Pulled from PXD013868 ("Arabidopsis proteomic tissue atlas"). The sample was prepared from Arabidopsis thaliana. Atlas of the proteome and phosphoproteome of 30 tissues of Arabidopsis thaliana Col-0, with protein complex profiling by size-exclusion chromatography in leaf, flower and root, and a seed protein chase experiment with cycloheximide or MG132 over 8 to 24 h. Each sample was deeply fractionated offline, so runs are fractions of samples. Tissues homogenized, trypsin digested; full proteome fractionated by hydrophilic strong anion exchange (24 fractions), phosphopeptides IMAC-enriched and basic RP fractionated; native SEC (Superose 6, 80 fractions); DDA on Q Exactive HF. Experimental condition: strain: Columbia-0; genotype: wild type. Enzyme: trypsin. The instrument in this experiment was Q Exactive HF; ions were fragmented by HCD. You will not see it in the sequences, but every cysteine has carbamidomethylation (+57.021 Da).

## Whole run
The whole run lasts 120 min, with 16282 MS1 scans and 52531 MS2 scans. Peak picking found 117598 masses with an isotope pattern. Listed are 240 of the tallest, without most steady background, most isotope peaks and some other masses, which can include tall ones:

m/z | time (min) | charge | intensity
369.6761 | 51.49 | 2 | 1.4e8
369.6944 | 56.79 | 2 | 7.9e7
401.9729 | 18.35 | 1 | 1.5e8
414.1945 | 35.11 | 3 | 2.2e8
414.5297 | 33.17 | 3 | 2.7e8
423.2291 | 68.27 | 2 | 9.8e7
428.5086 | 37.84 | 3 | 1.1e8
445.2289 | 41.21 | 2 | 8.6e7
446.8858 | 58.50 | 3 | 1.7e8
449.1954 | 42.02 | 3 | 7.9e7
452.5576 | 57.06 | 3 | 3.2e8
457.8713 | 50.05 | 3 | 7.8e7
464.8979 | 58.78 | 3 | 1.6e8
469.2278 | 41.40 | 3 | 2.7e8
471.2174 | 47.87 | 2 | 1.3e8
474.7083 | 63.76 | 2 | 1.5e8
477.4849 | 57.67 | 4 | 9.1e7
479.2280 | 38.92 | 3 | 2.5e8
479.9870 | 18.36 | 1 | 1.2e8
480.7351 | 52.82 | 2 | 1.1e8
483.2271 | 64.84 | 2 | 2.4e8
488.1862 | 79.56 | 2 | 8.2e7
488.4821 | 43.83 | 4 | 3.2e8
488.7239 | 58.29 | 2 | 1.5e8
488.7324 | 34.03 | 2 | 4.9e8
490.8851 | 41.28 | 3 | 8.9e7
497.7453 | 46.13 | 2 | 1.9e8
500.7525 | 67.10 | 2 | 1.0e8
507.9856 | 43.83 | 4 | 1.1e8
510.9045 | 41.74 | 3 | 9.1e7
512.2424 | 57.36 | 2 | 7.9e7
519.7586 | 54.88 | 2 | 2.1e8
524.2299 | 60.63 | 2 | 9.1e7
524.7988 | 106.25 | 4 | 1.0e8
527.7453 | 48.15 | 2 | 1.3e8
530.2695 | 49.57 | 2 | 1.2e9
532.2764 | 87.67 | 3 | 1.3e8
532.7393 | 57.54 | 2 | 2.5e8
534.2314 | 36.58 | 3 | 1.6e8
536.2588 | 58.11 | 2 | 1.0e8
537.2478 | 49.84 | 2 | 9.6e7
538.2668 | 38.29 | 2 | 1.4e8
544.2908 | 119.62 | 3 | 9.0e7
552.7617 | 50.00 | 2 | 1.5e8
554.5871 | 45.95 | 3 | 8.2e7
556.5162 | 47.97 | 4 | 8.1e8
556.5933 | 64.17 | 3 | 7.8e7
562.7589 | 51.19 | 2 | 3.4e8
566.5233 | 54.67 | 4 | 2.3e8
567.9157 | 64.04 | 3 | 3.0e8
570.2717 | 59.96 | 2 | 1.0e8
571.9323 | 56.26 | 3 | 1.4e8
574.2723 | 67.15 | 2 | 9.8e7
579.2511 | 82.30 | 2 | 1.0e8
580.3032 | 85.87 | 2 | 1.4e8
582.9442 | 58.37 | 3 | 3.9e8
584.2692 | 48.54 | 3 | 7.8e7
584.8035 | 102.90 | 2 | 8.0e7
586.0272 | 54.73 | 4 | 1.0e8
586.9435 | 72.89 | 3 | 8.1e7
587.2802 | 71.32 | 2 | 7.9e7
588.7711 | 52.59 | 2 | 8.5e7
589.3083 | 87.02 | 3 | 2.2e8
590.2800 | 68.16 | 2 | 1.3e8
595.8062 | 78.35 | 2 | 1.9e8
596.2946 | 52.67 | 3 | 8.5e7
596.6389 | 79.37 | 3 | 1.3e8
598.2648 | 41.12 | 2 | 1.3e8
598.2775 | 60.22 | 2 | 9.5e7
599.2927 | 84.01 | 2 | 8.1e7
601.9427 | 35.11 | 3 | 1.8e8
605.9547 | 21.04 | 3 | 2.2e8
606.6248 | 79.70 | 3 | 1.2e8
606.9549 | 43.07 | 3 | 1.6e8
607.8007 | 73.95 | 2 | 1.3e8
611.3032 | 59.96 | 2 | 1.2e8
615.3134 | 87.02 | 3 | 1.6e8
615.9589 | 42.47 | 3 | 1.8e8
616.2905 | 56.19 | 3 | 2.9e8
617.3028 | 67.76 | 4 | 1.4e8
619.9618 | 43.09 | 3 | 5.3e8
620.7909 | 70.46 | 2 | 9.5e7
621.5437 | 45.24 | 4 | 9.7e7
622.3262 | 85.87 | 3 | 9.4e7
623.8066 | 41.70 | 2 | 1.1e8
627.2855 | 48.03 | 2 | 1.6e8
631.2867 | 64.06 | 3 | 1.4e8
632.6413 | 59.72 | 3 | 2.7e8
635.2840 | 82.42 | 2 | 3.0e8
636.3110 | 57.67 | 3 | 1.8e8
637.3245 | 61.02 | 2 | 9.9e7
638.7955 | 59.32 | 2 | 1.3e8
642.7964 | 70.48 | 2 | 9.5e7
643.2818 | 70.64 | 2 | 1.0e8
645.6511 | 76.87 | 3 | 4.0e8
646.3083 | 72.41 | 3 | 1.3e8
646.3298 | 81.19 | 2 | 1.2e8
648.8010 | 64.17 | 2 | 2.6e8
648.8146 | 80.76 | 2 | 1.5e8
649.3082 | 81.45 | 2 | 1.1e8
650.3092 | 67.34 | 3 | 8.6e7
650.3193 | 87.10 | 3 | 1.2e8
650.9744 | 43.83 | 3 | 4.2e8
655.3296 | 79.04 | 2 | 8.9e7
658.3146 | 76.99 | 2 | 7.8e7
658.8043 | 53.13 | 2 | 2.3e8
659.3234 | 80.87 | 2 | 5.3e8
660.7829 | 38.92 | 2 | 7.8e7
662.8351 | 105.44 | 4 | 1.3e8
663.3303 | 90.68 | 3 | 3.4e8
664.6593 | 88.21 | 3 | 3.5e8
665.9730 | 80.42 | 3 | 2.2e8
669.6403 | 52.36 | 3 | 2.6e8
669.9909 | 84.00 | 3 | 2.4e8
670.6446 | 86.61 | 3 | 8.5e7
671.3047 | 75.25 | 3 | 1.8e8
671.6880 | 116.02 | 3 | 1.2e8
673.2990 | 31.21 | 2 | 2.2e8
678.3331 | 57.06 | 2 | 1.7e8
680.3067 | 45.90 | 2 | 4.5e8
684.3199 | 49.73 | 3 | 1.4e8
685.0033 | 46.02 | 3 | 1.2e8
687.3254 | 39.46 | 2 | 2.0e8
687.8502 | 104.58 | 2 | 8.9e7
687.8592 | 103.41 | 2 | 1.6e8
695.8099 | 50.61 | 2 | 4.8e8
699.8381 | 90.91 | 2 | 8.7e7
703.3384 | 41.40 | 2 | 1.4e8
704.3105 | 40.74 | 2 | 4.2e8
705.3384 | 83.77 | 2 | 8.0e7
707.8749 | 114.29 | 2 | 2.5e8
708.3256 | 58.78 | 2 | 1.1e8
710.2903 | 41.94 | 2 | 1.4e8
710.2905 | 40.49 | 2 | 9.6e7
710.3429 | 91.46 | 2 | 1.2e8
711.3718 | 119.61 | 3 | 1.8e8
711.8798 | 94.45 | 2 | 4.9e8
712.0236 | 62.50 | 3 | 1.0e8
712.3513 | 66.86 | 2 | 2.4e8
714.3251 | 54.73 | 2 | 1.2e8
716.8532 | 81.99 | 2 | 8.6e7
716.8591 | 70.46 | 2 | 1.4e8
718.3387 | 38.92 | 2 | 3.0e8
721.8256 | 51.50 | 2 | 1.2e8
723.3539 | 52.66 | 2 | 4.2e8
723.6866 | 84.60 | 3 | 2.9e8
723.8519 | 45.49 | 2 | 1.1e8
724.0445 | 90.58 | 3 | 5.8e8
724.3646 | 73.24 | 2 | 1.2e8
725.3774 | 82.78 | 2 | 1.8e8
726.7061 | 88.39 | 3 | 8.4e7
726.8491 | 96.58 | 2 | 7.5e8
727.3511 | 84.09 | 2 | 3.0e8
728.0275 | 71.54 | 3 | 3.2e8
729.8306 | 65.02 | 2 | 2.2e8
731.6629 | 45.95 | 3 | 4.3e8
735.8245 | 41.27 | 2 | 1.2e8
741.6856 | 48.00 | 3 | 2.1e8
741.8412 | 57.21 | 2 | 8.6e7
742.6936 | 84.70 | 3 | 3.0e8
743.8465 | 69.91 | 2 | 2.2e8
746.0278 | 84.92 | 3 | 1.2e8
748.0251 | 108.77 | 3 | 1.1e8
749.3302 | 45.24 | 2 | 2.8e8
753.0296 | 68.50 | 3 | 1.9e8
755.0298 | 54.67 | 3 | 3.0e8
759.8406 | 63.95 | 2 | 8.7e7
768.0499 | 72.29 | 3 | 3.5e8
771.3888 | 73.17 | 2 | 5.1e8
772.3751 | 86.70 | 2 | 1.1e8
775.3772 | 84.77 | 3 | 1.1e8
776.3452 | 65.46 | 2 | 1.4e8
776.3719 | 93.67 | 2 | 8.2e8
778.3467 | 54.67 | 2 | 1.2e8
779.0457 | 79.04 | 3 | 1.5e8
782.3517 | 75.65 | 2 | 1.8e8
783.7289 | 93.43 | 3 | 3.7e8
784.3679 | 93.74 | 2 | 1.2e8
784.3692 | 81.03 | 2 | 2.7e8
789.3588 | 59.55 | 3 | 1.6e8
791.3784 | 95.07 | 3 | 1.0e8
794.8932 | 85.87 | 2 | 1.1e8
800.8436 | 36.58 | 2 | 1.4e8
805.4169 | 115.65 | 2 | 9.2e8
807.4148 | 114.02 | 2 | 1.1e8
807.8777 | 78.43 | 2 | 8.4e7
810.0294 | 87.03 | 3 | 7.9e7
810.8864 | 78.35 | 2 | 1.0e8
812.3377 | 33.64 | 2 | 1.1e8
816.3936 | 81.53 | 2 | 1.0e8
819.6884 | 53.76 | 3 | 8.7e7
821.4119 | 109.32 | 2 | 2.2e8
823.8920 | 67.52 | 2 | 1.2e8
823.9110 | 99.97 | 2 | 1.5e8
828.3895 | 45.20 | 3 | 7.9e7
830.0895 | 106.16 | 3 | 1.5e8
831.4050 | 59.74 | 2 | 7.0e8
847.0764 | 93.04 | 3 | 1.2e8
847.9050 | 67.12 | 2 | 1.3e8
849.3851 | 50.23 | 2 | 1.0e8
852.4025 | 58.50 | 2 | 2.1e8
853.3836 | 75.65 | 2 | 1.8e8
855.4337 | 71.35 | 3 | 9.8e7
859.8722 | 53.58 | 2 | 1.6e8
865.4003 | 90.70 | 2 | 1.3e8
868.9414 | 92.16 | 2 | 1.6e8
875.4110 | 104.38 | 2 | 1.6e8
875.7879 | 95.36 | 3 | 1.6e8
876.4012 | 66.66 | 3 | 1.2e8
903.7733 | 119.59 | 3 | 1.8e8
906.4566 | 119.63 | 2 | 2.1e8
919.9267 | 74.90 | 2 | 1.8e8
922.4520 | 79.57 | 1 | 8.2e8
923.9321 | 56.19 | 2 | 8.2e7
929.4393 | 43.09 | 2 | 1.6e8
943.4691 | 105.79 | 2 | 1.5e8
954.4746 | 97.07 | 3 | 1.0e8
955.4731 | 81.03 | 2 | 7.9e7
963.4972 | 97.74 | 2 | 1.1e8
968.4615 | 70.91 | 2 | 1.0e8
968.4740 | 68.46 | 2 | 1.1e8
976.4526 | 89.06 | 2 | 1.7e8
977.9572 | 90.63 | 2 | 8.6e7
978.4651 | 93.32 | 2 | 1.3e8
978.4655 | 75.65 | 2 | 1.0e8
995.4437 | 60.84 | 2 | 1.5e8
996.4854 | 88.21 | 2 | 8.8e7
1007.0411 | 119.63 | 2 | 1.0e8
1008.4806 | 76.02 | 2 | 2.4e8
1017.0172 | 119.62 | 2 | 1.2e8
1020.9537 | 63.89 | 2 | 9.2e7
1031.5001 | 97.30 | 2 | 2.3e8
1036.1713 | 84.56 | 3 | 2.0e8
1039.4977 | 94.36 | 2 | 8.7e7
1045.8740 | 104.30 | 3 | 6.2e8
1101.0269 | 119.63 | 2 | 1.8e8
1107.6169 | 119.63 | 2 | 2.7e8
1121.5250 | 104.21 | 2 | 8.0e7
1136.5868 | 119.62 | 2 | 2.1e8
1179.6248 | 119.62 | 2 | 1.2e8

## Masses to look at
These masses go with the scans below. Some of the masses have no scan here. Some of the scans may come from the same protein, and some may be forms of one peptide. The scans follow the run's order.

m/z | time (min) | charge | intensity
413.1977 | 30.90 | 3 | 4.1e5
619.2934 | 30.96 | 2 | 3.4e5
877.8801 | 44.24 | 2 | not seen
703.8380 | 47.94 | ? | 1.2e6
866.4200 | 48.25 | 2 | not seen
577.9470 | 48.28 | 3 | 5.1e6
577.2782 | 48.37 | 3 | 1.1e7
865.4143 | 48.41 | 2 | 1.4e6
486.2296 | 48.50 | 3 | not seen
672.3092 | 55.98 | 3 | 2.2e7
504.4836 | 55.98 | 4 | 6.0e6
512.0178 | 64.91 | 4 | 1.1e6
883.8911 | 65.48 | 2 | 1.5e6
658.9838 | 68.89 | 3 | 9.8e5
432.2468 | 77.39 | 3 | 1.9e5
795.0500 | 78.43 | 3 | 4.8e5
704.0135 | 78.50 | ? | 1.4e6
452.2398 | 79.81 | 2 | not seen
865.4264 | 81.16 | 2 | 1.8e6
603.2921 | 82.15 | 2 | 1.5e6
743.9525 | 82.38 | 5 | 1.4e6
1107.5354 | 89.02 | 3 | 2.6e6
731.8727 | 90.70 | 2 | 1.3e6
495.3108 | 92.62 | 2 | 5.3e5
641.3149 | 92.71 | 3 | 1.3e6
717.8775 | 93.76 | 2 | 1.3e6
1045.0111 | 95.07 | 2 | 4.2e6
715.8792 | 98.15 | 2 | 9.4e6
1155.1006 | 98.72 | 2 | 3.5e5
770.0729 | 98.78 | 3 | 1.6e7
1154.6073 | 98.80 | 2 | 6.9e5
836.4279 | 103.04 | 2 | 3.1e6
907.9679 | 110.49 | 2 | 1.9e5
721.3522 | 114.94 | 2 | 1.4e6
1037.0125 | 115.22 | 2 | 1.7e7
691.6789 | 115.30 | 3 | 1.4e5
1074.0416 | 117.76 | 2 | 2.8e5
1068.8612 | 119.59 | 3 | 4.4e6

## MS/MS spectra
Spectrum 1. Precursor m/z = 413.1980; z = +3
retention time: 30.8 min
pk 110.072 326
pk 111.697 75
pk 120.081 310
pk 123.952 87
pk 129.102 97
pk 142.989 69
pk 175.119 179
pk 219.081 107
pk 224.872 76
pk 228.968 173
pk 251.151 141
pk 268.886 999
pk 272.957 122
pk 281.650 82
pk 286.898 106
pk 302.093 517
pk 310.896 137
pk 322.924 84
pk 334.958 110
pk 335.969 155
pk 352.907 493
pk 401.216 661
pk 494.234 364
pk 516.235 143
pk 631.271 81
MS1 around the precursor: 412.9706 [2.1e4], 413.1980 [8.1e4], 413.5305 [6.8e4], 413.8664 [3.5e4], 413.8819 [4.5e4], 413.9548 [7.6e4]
Top hit: IHENIDDPER [99%]
Annotation: y3 401.216, b4 494.234, Imm-H 110.072, y1 175.119, y4 516.235, b2 251.151, y5 631.271

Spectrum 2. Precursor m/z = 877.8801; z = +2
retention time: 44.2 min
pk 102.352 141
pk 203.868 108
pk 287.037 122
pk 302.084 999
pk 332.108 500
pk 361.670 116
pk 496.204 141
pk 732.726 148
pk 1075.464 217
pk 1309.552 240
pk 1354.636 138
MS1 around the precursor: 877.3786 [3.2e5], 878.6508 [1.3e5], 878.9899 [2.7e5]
Top hit: ESDISFNGEQQEDQK as its M+1 isotope [60%]
Annotation: b3 332.108, y11 1309.552, y9 1075.464

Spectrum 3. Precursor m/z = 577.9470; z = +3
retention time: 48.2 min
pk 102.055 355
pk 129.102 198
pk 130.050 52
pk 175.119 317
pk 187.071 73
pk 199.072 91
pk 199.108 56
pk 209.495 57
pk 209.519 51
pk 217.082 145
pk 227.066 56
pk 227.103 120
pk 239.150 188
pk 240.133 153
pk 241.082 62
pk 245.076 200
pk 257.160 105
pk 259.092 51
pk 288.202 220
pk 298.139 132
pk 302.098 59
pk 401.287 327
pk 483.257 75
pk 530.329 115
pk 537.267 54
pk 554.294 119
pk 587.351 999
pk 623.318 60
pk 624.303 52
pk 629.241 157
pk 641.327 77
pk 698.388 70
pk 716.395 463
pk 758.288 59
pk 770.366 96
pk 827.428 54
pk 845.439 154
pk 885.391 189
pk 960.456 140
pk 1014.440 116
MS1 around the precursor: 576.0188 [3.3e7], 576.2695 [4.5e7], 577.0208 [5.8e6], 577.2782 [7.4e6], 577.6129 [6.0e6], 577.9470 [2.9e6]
Top hit: KQPEASEDEEGELLR as its M+2 isotope [99%]
Annotation: y5 587.351, y6 716.395, Imm-E 102.055, y3 401.287, y1 175.119, y2 288.202, ED internal 245.076, b8 885.391, b2-H2O 239.150, PEASED internal 629.241, y7 845.439, b2-NH3 240.133, SE internal 217.082, y8 960.456, PEA internal 298.139, PE internal 227.103, b5 554.294, b9 1014.440, y4 530.329, b2 257.160, b7 770.366, SE-H2O internal 199.072, b6 641.327, b4 483.257, EG internal 187.071, y6-H2O 698.388, EE-H2O internal 241.082, b6-H2O 623.318, PE-CO internal 199.108, ED-H2O internal 227.066, b5-NH3 537.267, y7-H2O 827.428, EE internal 259.092

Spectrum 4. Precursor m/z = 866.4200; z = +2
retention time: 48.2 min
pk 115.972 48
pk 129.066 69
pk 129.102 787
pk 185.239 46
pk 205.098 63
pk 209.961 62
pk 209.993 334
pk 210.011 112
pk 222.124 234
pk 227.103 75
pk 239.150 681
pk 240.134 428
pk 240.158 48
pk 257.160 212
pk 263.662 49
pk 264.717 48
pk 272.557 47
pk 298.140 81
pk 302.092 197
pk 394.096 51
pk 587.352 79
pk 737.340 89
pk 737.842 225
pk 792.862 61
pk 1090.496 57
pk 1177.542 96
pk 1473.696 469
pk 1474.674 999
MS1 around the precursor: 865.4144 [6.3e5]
Top hit: KQPEASEDEEGELLR as its M+2 isotope [60%]
Annotation: b2-H2O 239.150, y13 1473.696, b2-NH3 240.134, y13++ M+1 737.842, b2 257.160, y13++ 737.340, PEA internal 298.140, y5 587.352, y14-NH3++ 792.862

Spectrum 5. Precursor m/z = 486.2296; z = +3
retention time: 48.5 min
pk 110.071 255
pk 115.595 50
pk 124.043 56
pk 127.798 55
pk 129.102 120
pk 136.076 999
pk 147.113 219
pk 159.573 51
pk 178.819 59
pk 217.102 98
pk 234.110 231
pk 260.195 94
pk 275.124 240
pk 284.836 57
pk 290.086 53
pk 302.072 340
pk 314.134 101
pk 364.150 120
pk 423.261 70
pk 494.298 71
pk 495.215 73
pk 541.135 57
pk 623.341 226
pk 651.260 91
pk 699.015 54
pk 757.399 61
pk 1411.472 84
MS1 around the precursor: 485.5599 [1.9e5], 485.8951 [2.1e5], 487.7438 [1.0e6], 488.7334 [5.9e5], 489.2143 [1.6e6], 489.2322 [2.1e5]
Top hit: HHGYSSYEAYIK as its M+2 isotope [99%]
Annotation: Imm-Y 136.076, Imm-H 110.071, b2 275.124, y5 623.341, y1 147.113, YEA internal 364.150, y1-H2O 129.102, b3-H2O 314.134, y2 260.195, b6-H2O 651.260, b4 495.215, y4 494.298, y3 423.261

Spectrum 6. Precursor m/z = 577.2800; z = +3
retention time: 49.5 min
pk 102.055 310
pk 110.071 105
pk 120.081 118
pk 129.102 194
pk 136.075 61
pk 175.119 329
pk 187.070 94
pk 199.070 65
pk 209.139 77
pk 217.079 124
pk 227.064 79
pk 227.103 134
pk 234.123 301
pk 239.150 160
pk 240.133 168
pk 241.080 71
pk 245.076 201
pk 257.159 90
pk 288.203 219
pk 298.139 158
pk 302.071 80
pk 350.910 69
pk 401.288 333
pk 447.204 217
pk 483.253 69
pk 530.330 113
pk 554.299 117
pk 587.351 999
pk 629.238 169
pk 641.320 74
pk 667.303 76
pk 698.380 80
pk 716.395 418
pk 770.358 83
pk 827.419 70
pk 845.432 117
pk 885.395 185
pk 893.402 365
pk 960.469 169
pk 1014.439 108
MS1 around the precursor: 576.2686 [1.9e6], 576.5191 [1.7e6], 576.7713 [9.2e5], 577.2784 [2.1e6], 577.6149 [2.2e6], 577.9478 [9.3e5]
Top hit: KQPEASEDEEGELLR [99%]
Annotation: y5 587.351, y6 716.395, y3 401.288, y1 175.119, Imm-E 102.055, y2 288.203, ED internal 245.076, b8 885.395, y8 960.469, PEASED internal 629.238, b2-NH3 240.133, b2-H2O 239.150, PEA internal 298.139, PE internal 227.103, b2-H2O++ 120.081, y7 845.432, b5 554.299, y4 530.330, b9 1014.439, EG internal 187.070, b2 257.159, y6-H2O 698.380, ED-H2O internal 227.064, b6 641.320, y7-H2O 827.419, b4 483.253

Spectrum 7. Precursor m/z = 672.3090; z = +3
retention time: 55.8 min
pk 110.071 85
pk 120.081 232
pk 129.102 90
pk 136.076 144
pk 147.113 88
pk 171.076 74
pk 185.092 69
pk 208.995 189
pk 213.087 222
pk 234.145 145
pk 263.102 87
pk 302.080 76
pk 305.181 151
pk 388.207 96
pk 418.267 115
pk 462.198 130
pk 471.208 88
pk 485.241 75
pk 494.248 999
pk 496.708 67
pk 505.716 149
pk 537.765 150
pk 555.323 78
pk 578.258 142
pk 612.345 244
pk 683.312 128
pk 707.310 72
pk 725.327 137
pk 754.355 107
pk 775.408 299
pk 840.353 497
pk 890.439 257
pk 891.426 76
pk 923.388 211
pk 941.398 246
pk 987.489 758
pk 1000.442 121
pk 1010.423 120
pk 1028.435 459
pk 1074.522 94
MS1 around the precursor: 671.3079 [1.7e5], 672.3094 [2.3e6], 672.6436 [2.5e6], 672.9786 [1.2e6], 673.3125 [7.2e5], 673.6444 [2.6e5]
Top hit: EREYFDTSPDYGHLASK [99%]
Annotation: y9++ 494.248, y9 987.489, b6 840.353, b8 1028.435, y7 775.408, y8 890.439, b7 941.398, y6 612.345, Imm-F 120.081, PD internal 213.087, b7-H2O 923.388, y3 305.181, y10++ 537.765, b8-H2O++ 505.716, y2 234.145, Imm-Y 136.076, b4 578.258, b5 725.327, b7-H2O++ 462.198, PDYGHL internal 683.312, a8 1000.442, b8-H2O 1010.423, y4 418.267, y7++ 388.207, y10 1074.522, y1-H2O 129.102, y1 147.113, b7++ 471.208, FD internal 263.102, Imm-H 110.071, y5 555.323, y9-H2O++ 485.241, b5-H2O 707.310, SP internal 185.092

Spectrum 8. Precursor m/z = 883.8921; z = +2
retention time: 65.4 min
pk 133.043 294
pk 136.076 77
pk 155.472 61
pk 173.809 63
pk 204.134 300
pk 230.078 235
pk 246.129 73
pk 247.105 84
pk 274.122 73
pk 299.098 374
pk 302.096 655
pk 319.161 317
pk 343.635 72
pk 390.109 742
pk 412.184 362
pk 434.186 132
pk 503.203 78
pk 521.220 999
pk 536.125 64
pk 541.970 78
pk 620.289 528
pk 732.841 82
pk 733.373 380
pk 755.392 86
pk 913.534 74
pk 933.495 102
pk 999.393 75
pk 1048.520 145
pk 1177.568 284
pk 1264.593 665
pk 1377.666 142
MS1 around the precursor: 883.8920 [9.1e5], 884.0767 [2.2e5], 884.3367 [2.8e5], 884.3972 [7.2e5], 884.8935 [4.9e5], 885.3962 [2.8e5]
Top hit: DNCLSEDSIIVSDN(deam)GK [99%]
Annotation: y5 521.220, b3 390.109, y12 1264.593, y6 620.289, y7 733.373, y3 319.161, y2 204.134, Imm-C(cam) 133.043, y11 1177.568, b2 230.078, y10 1048.520, y13 1377.666, y4 434.186, y9 933.495, CL-CO internal 246.129, CL internal 274.122

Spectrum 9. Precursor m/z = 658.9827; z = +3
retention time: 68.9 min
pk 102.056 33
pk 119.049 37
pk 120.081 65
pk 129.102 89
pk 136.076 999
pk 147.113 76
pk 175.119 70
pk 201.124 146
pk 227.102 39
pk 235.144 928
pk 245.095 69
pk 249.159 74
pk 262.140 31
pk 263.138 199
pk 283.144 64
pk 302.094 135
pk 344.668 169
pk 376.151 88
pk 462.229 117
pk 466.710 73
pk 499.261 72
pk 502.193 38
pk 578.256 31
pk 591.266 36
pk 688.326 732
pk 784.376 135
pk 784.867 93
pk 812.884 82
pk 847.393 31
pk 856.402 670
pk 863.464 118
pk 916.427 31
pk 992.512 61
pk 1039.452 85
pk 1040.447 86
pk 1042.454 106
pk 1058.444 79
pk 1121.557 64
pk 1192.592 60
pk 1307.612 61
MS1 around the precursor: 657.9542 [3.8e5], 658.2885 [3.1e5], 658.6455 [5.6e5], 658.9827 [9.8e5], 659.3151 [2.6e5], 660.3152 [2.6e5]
Top hit: YVSGPYDAEEGFQRLDK as its M+1 isotope [99%]
Annotation: Imm-Y 136.076, a2 235.144, y15++ 856.402, b2 263.138, y13++ 784.376, y7 863.464, y1-H2O 129.102, PYD internal 376.151, y14++ 812.884, y1 147.113, Imm-F 120.081, y9 1121.557, y8 992.512, y11 1307.612, y10 1192.592, Imm-E 102.056, y15-H2O++ 847.393, y2 262.140

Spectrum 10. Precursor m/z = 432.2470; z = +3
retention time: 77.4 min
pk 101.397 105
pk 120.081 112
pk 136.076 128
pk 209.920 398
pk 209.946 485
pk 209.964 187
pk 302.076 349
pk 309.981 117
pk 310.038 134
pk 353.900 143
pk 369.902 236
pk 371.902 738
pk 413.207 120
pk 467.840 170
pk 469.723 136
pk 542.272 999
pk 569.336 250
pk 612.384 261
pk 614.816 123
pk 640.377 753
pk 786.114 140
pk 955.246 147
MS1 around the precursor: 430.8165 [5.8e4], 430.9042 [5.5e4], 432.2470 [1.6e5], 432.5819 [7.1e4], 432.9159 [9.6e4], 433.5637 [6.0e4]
Top hit: RLIEGALGYFR [90%]
Annotation: y4 542.272, b6 640.377, a6 612.384, b5 569.336, Imm-Y 136.076, Imm-F 120.081

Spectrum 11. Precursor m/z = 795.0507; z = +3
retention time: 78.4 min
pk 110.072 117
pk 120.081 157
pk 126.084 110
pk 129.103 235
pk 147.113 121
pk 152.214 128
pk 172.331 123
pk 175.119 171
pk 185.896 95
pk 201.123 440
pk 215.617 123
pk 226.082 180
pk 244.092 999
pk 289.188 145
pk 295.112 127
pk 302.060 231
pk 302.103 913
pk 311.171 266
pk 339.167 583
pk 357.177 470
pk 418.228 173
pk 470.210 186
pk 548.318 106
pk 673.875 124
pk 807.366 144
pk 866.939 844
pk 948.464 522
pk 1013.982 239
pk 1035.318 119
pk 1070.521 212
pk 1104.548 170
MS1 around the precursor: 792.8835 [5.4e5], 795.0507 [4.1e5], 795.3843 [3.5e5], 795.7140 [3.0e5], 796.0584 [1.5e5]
Top hit: ENIMYGGASDKIDESEIIEAAK [90%]
Annotation: b2 244.092, y17++ 866.939, b3-H2O 339.167, y18++ 948.464, b3 357.177, y2-NH3 201.123, y19++ 1013.982, y1-H2O 129.103, y20++ 1070.521, b4-H2O 470.210, b2-H2O 226.082, y4 418.228, y10 1104.548, y3 289.188, MY internal 295.112, y1 147.113

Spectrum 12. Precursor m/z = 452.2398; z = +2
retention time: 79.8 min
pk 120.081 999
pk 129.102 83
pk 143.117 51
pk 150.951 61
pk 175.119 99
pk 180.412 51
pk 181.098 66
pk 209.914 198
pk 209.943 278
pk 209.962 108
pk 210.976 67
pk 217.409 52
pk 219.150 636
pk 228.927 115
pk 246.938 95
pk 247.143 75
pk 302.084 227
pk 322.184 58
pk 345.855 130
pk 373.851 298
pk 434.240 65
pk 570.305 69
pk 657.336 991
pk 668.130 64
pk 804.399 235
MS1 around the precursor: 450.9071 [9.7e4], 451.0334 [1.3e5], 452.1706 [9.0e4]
Top hit: VFSTFFR [99%]
Annotation: Imm-F 120.081, y5 657.336, a2 219.150, y6 804.399, y1 175.119, b2 247.143, y4 570.305, y2 322.184

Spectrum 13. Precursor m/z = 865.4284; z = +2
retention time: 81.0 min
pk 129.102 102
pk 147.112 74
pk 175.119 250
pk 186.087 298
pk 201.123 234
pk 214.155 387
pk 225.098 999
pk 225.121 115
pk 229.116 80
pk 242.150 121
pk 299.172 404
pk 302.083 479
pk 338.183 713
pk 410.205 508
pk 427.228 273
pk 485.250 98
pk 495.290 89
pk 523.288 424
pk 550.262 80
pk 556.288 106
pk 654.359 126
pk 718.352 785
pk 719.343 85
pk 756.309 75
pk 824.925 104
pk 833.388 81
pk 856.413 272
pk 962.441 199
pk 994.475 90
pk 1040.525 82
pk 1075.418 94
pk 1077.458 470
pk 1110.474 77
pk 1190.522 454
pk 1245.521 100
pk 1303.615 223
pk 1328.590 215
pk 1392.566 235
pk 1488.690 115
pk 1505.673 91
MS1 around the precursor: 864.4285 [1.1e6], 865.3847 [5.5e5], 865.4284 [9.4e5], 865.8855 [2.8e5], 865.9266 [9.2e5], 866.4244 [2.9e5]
Top hit: QLGQLLDEDPALM(ox)DR [99%]
Annotation: y6 718.352, b4-NH3 410.205, y9 1077.458, y10 1190.522, b5-NH3 523.288, b3 299.172, a2 214.155, GQ internal 186.087, b4 427.228, p-H2O++ 856.413, y1 175.119, LD-CO internal 201.123, y11 1303.615, y8 962.441, y6-CH4SO 654.359, b2 242.150, b2-NH3 225.121, y13 1488.690, b9-H2O 994.475, y7 833.388, LD internal 229.116, y4 550.262

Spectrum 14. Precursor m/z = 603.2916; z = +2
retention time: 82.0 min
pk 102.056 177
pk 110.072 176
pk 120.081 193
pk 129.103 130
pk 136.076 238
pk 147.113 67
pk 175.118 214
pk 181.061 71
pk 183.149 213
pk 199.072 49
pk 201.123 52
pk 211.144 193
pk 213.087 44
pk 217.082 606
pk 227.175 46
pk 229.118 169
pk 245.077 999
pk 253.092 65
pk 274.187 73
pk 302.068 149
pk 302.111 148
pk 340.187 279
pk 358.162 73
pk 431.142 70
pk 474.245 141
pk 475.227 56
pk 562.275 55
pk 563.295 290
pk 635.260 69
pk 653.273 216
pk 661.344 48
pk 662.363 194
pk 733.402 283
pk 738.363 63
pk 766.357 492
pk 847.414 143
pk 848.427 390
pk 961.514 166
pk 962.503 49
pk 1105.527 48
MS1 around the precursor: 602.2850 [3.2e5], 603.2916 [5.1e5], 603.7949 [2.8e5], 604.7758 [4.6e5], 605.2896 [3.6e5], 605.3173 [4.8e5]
Top hit: DEIDAVAW(diox)VR [90%]
Annotation: b2 245.077, a2 217.082, y7 848.427, y4 563.295, y6 733.402, y1 175.118, y5 662.363, Imm-E 102.056, ID internal 229.118, y8 961.514, y3-H2O 474.245, y2 274.187, b3 358.162, y3-NH3 475.227, ID-CO internal 201.123

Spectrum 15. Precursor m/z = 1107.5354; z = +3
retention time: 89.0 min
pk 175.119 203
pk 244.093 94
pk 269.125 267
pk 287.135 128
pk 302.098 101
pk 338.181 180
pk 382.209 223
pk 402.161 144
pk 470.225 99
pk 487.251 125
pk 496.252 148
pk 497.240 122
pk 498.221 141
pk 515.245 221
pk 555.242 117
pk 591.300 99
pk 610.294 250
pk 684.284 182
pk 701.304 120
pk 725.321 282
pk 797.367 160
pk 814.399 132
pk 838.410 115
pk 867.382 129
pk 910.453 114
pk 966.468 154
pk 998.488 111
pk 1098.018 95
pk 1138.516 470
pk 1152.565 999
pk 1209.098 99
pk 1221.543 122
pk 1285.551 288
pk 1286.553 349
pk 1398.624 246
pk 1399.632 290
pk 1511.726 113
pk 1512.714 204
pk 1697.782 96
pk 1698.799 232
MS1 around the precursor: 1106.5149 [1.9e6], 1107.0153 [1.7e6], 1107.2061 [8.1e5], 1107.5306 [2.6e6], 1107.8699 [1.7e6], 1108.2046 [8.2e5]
Top hit: NATIAEDSTIPSTNPDTVLESTEKVDSDLEK as its M+1 isotope [60%]
Annotation: y21++ 1152.565, b14-NH3 M+1 1399.632, b3-H2O 269.125, b14-NH3 1398.624, b4-H2O 382.209, b15 1512.714, b3 287.135, y15-NH3++ 838.410, b10-H2O 998.488, y5 591.300, y22++ 1209.098

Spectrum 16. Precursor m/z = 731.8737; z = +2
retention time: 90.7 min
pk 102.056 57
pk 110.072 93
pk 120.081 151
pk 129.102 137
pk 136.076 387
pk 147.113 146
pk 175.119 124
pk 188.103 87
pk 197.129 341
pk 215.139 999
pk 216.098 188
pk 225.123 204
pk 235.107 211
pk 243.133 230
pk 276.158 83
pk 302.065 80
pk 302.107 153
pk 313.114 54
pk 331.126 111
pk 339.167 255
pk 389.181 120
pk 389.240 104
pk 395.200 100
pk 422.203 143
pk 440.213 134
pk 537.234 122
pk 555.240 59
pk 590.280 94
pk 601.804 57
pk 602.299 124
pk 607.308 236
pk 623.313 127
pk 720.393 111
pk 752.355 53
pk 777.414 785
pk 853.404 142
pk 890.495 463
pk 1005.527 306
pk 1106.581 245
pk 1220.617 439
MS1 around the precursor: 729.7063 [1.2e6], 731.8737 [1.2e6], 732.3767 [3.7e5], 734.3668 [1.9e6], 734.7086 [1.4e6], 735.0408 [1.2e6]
Top hit: EINTDLGLW(diox)LEK [90%]
Annotation: a2 215.139, y6 777.414, y7 890.495, y10 1220.617, y8 1005.527, b3-H2O 339.167, y9 1106.581, y4 607.308, b2 243.133, b2-H2O 225.123, NT internal 216.098, y1 147.113, y1-H2O 129.102, b4-H2O 440.213, y10-NH3++ 602.299, GLW(diox) internal 389.181, y5 720.393, NTD internal 331.126, y3 389.240, y4-NH3 590.280, NT-CO internal 188.103, y2 276.158, b5-H2O 555.240, a1 102.056, y10-H2O++ 601.804, NTD-H2O internal 313.114

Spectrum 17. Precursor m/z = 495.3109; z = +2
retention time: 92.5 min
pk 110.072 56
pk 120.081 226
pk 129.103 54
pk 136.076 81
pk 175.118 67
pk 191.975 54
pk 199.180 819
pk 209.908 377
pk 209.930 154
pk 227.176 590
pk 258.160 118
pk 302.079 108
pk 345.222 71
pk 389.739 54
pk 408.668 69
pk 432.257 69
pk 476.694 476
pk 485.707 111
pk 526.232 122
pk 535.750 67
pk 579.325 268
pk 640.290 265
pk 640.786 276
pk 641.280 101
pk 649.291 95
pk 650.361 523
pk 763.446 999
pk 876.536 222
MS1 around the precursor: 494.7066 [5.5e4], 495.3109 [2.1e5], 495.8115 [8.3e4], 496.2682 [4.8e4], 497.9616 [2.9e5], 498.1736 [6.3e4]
Top hit: ILLAFSGLR [99%]
Annotation: y7 763.446, a2 199.180, b2 227.176, y6 650.361, y5 579.325, Imm-F 120.081, y8 876.536, y3 345.222, y4 432.257, y1 175.118

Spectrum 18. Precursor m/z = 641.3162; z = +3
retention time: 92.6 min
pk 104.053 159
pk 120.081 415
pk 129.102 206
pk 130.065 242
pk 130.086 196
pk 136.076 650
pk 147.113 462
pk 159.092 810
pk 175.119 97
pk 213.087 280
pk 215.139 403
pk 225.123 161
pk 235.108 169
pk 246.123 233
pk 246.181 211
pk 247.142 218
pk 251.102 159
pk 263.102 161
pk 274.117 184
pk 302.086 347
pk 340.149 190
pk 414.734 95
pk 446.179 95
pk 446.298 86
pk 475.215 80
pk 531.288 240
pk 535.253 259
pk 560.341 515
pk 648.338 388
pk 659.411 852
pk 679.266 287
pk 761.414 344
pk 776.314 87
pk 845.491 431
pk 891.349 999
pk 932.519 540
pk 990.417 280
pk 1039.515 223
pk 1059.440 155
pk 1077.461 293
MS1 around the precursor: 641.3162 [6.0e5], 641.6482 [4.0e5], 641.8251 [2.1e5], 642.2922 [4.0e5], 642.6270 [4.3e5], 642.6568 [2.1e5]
Top hit: DYRDEPDVSWVNSLVK [99%]
Annotation: b7 891.349, y6 659.411, Imm-W 159.092, Imm-Y 136.076, y8 932.519, y5 560.341, y1 147.113, y7 845.491, y4-NH3++ 215.139, b9 1077.461, b5 679.266, PD internal 213.087, b8 990.417, SW-CO internal 246.123, y2 246.181, y1-H2O 129.102, y1-NH3 130.086, SW internal 274.117, a2 251.102, b9-H2O 1059.440, y7-NH3++ 414.734, b7++ 446.179, b6 776.314, y4 446.298

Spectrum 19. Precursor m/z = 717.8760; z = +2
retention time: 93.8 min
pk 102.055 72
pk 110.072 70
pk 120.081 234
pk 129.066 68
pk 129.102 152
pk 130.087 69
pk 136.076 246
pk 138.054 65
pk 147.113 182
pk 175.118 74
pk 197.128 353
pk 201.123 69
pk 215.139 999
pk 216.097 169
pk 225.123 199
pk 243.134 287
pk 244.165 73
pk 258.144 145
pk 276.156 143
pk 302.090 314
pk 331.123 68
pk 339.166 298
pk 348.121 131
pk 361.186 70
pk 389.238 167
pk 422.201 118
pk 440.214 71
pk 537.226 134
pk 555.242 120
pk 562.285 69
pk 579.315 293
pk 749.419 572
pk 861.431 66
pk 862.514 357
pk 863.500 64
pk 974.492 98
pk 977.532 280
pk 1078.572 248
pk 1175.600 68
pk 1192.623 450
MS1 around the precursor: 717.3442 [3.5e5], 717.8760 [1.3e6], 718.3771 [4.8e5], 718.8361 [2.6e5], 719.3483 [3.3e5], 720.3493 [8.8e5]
Relative to scan 16, the neutral mass is about 28.00 Da lighter. Shared peaks include scan 16's b2, y1, y2 and y3. Shifted by that mass: scan 16's y4 to 579.315, y6 to 749.419, y8 to 977.532, y9 to 1078.572, y10 to 1192.623.
Top hit: EINTDLGLW(kyn)LEK [90%]
Annotation: a2 215.139, y6 749.419, y10 1192.623, b3-H2O 339.166, y4 579.315, b2 243.134, y8 977.532, y9 1078.572, b2-H2O 225.123, y1 147.113, NT internal 216.097, y3 389.238, y1-H2O 129.102, y2-H2O 258.144, y2 276.156, b5-H2O 555.242, a1 102.055, b4-H2O 440.214, GLW(kyn) internal 361.186, y1-NH3 130.087, y4-NH3 562.285, y10-NH3 1175.600, NTD internal 331.123

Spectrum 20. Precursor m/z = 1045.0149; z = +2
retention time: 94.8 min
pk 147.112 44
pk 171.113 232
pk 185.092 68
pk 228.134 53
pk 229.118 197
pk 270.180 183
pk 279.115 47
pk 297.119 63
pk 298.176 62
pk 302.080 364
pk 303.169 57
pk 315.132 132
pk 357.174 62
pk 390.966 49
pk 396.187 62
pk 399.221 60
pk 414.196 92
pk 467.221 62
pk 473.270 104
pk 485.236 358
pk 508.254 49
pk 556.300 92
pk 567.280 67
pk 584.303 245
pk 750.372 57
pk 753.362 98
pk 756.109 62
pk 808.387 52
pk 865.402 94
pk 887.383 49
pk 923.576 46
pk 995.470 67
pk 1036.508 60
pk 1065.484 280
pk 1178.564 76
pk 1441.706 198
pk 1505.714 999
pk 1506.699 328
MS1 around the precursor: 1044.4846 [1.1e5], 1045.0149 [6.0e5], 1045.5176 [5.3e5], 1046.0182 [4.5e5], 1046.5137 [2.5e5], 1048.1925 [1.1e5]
Top hit: VAVEGQPETIAEDIESM(ox)VR [90%]
Annotation: y13 1505.714, y9 1065.484, b6 584.303, b2 171.113, y13-CH4SO 1441.706, VE internal 229.118, b3 270.180, y13++ 753.362, y7 865.402, VEGQ internal 414.196, y10 1178.564, b6-NH3 567.280, y18++ 995.470, AVEG internal 357.174, p-NH3++ 1036.508, b4 399.221, y6 750.372, y14-H2O++ 808.387, y4 508.254

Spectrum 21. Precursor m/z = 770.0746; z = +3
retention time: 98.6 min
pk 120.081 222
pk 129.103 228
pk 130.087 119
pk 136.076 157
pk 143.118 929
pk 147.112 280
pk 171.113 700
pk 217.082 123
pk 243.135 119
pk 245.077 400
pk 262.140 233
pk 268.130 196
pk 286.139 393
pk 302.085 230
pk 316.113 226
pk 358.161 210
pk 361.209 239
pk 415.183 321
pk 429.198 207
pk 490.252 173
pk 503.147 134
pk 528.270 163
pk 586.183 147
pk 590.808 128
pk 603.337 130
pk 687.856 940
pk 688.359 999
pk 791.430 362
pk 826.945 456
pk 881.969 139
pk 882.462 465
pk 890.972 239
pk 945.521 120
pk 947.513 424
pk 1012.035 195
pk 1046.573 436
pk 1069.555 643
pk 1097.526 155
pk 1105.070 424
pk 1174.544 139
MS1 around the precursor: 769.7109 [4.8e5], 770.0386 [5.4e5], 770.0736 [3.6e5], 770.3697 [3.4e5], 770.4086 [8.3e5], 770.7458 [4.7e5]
Top hit: VADELQAGLDHITTLQLEVDK [99%]
Annotation: a2 143.118, b2 171.113, y19++ 1069.555, y16-NH3++ 882.462, y15++ 826.945, y9 1046.573, y17++ 947.513, y20++ 1105.070, DE internal 245.077, b3 286.139, y14++ 791.430, b4 415.183, y1 147.112, y3 361.209, y16++ 890.972, y2 262.140, y1-H2O 129.103, ADE internal 316.113, DEL internal 358.161, ADEL internal 429.198, b3-H2O 268.130, y18++ 1012.035, y4 490.252, b5 528.270, y16-H2O++ 881.969, y5 603.337, DE-CO internal 217.082, y8 945.521, EL internal 243.135, y1-NH3 130.087

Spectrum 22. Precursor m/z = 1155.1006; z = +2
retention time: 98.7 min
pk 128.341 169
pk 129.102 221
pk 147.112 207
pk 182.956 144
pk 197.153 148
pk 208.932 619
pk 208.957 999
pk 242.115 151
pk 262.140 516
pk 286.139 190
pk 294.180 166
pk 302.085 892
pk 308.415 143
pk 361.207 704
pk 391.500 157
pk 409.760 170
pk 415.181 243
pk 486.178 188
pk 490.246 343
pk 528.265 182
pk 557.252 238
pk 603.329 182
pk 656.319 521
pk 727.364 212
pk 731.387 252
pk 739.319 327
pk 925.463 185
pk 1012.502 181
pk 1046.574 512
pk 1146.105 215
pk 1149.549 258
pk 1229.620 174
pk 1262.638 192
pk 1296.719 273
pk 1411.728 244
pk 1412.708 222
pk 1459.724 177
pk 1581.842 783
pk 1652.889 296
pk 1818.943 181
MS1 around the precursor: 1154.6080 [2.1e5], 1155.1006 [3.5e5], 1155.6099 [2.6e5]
Top hit: VADELQAGLDHITTLQLEVDK as its M+1 isotope [99%]
Annotation: y14 1581.842, y3 361.207, b6 656.319, y2 262.140, y9 1046.574, y4 490.246, y15 1652.889, y11 1296.719, b11 1149.549, y6 731.387, y12 1411.728, b4 415.181, y1-H2O 129.102, p-NH3++ 1146.105, b7 727.364, y1 147.112, b12 1262.638, b3 286.139, b5 528.265, y5 603.329, b10 1012.502, b17 1818.943

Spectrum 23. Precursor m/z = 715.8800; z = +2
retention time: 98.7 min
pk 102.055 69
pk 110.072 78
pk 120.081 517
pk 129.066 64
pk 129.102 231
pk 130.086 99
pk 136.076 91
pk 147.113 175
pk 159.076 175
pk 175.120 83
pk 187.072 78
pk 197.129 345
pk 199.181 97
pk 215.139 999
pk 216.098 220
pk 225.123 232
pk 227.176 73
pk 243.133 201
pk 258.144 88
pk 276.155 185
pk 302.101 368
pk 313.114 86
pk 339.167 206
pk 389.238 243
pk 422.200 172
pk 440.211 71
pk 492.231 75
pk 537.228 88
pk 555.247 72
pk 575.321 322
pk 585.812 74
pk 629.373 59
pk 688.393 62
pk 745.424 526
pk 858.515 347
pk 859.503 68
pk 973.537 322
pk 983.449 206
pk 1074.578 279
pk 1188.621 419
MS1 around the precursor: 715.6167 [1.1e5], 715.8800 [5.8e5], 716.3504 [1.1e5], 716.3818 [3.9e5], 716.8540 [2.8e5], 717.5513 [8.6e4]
Relative to scan 19, the neutral mass is about 3.99 Da lighter. The peaks in common include that scan's b2, y1, y2 and y3. Moved by the same mass: scan 19's y4 to 575.321, y6 to 745.424, y8 to 973.537, y9 to 1074.578, y10 to 1188.621.
Top hit: EINTDLGLWLEK [99%]
Annotation: a2 215.139, y6 745.424, y10 1188.621, y7 858.515, y4 575.321, y8 973.537, y9 1074.578, y3 389.238, b2-H2O 225.123, y1-H2O 129.102, NT internal 216.098, b3-H2O 339.167, b2 243.133, y2 276.155, y1 147.113, y1-NH3 130.086, y2-H2O 258.144, y10-H2O++ 585.812, b5-H2O 555.247, b4-H2O 440.211, a1 102.055, y5 688.393

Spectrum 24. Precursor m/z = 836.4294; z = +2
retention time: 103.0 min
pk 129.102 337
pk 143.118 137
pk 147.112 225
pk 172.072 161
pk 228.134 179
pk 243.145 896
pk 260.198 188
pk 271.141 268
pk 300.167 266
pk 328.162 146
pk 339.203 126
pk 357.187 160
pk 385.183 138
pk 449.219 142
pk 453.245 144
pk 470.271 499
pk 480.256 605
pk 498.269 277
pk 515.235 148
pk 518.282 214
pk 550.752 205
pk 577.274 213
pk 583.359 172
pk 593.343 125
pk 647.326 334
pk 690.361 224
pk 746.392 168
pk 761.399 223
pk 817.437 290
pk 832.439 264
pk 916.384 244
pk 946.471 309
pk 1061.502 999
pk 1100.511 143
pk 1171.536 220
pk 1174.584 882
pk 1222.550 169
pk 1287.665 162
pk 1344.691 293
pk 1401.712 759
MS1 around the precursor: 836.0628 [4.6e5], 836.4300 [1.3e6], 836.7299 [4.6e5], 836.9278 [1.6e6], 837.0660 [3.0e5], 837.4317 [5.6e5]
Top hit: GGGVGGLIDEAVEEEIK [99%]
Annotation: y9 1061.502, a4 243.145, y10 1174.584, y13 1401.712, b7-H2O 480.256, a7 470.271, y1-H2O 129.102, y5 647.326, y8 946.471, y12 1344.691, y7 817.437, b7 498.269, b4 271.141, a5 300.167, y1 147.112, y4 518.282, y2 260.198, GGL internal 228.134, y6 746.392, y11 1287.665, b3 172.072, a6 357.187, b5 328.162, b6 385.183, b8-H2O 593.343

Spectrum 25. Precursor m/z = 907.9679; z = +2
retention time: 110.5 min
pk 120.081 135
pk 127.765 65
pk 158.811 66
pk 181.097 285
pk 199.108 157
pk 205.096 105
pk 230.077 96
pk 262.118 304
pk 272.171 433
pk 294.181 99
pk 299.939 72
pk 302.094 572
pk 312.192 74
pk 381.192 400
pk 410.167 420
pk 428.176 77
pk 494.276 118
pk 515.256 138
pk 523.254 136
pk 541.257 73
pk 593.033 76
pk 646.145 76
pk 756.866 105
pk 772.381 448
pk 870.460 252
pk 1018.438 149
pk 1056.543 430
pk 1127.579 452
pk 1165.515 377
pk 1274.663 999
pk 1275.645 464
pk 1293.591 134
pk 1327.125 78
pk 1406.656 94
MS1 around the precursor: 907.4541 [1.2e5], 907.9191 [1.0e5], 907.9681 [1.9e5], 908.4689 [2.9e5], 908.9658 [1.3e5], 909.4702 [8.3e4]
Top hit: NDPTIFAWELINEPR [90%]
Annotation: y9 1127.579, y2 272.171, y8 1056.543, b4-H2O 410.167, PT-H2O internal 181.097, y7 870.460, PT internal 199.108, y4 515.256, b5-H2O 523.254, Imm-F 120.081, PTI-H2O internal 294.181, b2 230.077, b4 428.176, PTI internal 312.192, b5 541.257

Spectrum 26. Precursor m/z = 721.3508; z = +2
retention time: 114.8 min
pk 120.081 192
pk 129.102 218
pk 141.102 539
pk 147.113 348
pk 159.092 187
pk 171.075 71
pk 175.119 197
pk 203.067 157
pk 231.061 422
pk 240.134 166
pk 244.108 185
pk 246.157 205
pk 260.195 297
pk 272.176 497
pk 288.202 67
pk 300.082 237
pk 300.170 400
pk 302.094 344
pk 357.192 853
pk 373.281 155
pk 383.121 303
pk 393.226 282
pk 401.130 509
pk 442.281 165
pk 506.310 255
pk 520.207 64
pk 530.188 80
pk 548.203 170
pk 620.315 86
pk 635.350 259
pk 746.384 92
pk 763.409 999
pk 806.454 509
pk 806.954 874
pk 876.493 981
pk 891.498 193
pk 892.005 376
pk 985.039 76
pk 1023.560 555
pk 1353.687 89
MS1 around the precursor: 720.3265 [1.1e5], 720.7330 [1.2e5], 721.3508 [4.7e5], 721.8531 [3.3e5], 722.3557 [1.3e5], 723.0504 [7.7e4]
Top hit: DDSTFIQELFAR [99%]
Annotation: y6 763.409, y7 876.493, y8 1023.560, b4-H2O 401.130, b2 231.061, y3 393.226, y5 635.350, y4 506.310, b3-H2O 300.082, y2 246.157, y1 175.119, Imm-F 120.081, b5-H2O 548.203, a2 203.067, y6-NH3 746.384

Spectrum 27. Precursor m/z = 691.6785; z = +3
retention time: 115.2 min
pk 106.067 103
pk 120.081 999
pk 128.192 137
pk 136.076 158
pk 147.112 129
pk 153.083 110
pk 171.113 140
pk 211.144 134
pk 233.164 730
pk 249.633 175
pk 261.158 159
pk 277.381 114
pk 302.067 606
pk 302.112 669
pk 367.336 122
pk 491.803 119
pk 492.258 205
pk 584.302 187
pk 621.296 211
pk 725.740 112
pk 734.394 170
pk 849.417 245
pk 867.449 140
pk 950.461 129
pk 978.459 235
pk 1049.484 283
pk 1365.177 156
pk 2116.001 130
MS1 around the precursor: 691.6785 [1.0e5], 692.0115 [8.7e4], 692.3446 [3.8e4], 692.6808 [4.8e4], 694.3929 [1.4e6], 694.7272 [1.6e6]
Compared with scan 20, the neutral mass is about 16.00 Da lighter. The peaks in common include that scan's b2 and b6. Shifted by that mass: that scan's y4 to 492.258, y7 to 849.417, y9 to 1049.484.
Top hit: VAVEGQPETIAEDIESMVR [90%]
Annotation: y9 1049.484, y7 849.417, y8 978.459, y5 621.296, y4 492.258, b6 584.302, y6 734.394, b2 171.113

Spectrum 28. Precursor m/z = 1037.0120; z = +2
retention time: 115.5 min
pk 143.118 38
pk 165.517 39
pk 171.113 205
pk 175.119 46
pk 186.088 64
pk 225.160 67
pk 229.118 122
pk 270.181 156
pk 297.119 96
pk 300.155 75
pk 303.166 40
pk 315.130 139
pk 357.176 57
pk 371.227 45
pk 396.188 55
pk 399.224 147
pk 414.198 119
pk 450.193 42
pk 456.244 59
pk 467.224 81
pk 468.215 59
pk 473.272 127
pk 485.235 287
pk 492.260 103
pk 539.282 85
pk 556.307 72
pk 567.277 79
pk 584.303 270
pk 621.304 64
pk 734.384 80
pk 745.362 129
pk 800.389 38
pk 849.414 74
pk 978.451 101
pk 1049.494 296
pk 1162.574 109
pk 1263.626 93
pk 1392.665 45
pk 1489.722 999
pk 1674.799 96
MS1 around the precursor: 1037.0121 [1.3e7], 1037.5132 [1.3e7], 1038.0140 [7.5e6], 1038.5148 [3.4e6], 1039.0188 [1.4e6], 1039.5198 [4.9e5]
Same neutral mass as scan 27, in a different charge state and at about the same time. Shared peaks include that scan's b2, b6, y4, y5, y6, y7, y8 and y9.
Top hit: VAVEGQPETIAEDIESMVR [99%]
Annotation: y13 1489.722, y9 1049.494, b6 584.303, b2 171.113, b3 270.181, b4 399.224, EGQ internal 315.130, y13++ 745.362, VE internal 229.118, VEGQ internal 414.198, y10 1162.574, y4 492.260, y8 978.451, y15 1674.799, EGQ-H2O internal 297.119, y11 1263.626, y6 734.384, b6-NH3 567.277, AVE internal 300.155, y7 849.414, a6 556.307, y5 621.304, GQ internal 186.088, b5 456.244, AVEG internal 357.176, y1 175.119, a4 371.227, y12 1392.665, y14-H2O++ 800.389, a2 143.118

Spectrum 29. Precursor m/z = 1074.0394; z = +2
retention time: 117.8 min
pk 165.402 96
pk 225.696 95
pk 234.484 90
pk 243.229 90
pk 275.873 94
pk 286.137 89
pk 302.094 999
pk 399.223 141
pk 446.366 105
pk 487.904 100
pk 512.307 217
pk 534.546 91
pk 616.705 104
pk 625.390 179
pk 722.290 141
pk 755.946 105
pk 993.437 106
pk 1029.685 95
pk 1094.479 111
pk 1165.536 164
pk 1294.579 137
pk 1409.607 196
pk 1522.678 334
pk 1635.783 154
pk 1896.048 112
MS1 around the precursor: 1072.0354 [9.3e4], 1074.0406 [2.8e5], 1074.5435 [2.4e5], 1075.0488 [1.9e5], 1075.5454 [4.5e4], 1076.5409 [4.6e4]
Top hit: SPTLLLLDEATSALDSESER [80%]; SPTILLLDEATSALDSESER [20%]
Leucine and isoleucine cannot be told apart here.
Annotation (best match): y14 1522.678, b5 512.307, y13 1409.607, b6 625.390, y11 1165.536, y15 1635.783, b4 399.223, y6 722.290, y12 1294.579, y10 1094.479, y9 993.437, b3 286.137

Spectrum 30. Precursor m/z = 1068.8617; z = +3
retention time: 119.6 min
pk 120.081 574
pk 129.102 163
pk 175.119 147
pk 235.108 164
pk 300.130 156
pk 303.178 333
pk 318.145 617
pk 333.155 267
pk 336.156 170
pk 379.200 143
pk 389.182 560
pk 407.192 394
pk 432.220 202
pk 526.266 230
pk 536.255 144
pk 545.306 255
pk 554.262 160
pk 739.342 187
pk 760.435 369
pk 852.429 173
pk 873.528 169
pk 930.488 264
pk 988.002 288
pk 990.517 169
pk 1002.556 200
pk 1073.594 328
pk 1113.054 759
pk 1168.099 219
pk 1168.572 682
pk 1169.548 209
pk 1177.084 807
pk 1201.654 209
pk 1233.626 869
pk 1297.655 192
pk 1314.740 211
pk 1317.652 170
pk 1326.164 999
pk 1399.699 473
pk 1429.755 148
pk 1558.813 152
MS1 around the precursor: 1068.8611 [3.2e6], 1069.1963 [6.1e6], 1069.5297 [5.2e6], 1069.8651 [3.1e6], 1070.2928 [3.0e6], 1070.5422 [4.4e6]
Top hit: FSTAFGQIQSYDTSIEDLQAEISKLEQR [99%]
Annotation: y23++ 1326.164, y21++ 1233.626, y20++ 1177.084, y19++ 1113.054, y20-NH3++ 1168.572, b3-H2O 318.145, Imm-F 120.081, b4-H2O 389.182, y24++ 1399.699, b4 407.192, y6 760.435, y2 303.178, y9 1073.594, y17++ 988.002, FGQ internal 333.155, y16++ 930.488, y4 545.306, a5 526.266, y11 1314.740, y10 1201.654, y3 432.220, y8 1002.556, y22++ 1297.655, b7 739.342, b8 852.429, b3 336.156, y23-NH3++ 1317.652, b2 235.108, b5 554.262, y13 1558.813, y12 1429.755, y1 175.119, b5-H2O 536.255, a4 379.200

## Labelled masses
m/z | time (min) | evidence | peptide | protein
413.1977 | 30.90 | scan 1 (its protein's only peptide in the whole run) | IHENIDDPER | CRD (rests on one peptide)
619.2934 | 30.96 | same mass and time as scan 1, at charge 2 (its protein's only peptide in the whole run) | IHENIDDPER | CRD (rests on one peptide)
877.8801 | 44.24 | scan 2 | ESDISFNGEQQEDQK as its M+1 isotope (uncertain) | NET2D, if the peptide is right
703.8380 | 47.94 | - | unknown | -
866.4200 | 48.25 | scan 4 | KQPEASEDEEGELLR as its M+2 isotope (uncertain) | SMEK1, if the peptide is right
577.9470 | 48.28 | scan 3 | KQPEASEDEEGELLR as its M+2 isotope | SMEK1
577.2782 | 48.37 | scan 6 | KQPEASEDEEGELLR | SMEK1
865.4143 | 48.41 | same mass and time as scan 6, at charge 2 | KQPEASEDEEGELLR | SMEK1
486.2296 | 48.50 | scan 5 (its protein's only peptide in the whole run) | HHGYSSYEAYIK as its M+2 isotope | hypothetical protein (A0A178UXY1) (rests on one peptide)
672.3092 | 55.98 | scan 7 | EREYFDTSPDYGHLASK | DRP1E
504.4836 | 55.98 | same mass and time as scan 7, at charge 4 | EREYFDTSPDYGHLASK | DRP1E
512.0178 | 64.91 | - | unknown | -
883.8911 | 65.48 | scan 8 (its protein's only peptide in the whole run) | DNCLSEDSIIVSDN(deam)GK | CAR6 (rests on one peptide)
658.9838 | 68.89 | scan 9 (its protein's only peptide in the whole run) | YVSGPYDAEEGFQRLDK as its M+1 isotope | G6PD6 (rests on one peptide)
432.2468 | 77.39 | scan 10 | RLIEGALGYFR | DRP1E
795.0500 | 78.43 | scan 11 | ENIMYGGASDKIDESEIIEAAK | ABCB22
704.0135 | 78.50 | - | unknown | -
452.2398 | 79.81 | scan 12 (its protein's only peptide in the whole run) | VFSTFFR | hypothetical protein (A0A178UXY1) (rests on one peptide)
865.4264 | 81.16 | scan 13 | QLGQLLDEDPALM(ox)DR | DRP1E
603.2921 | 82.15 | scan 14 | DEIDAVAW(diox)VR | DRP1E
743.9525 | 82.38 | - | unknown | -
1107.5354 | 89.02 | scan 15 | NATIAEDSTIPSTNPDTVLESTEKVDSDLEK as its M+1 isotope (uncertain) | NET2D, if the peptide is right
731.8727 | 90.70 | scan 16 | EINTDLGLW(diox)LEK | NET2D
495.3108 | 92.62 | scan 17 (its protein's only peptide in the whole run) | ILLAFSGLR | GALAK (rests on one peptide)
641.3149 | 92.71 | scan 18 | DYRDEPDVSWVNSLVK | At3g55980
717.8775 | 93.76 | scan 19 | EINTDLGLW(kyn)LEK | NET2D
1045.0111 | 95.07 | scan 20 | VAVEGQPETIAEDIESM(ox)VR | DRP1E
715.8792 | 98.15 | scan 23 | EINTDLGLWLEK | NET2D
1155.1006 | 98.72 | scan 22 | VADELQAGLDHITTLQLEVDK as its M+1 isotope | NET2D
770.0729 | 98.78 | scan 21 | VADELQAGLDHITTLQLEVDK | NET2D
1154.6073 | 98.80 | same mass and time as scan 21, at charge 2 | VADELQAGLDHITTLQLEVDK | NET2D
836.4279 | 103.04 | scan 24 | GGGVGGLIDEAVEEEIK | At3g55980
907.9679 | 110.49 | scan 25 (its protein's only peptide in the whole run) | NDPTIFAWELINEPR | Riboflavin synthase (A0A7G2E9R5) (or a close relative) (rests on one peptide)
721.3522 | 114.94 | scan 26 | DDSTFIQELFAR | SMEK1
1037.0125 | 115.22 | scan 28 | VAVEGQPETIAEDIESMVR | DRP1E
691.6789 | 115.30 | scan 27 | VAVEGQPETIAEDIESMVR | DRP1E
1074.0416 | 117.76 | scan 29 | SPTLLLLDEATSALDSESER (I or L uncertain) | ABCB22 (or a close relative)
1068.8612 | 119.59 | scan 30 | FSTAFGQIQSYDTSIEDLQAEISKLEQR | NET2D

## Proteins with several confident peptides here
- Scans 3, 6 and 26: 2 peptides of Binding protein (SMEK1, F4JC31). These scans cover residues 326-337 and 751-765 of its 886 residues. Scan 4 may belong here too.
- Scans 5 and 12: 2 peptides of hypothetical protein (At4g24805, A0A178UXY1). These scans cover residues 55-66 and 92-98 of its 247 residues.
- Scans 7, 10, 13, 14, 20, 27 and 28: 5 peptides of Phragmoplastin DRP1E (DRP1E, Q9FNX5). These scans cover residues 155-173, 267-283, 415-425, 585-599 and 615-624 of its 624 residues.
- Scans 11 and 29: 2 peptides of ABC transporter B family member 22 (ABCB22, Q9LSJ2). These scans cover residues 502-521 and 1078-1099 of its 1229 residues. 1 of the peptides could also come from a close relative.
- Scans 16, 19, 21, 22, 23 and 30: 3 peptides of Protein NETWORKED 2D (NET2D, F4IJK1). These scans cover residues 739-766, 792-803 and 862-882 of its 947 residues. Scans 2 and 15 may belong here too.
- Scans 18 and 24: 2 peptides of Zinc finger CCCH domain-containing protein 47 (At3g55980, Q93ZS9). These scans cover residues 172-188 and 531-546 of its 580 residues.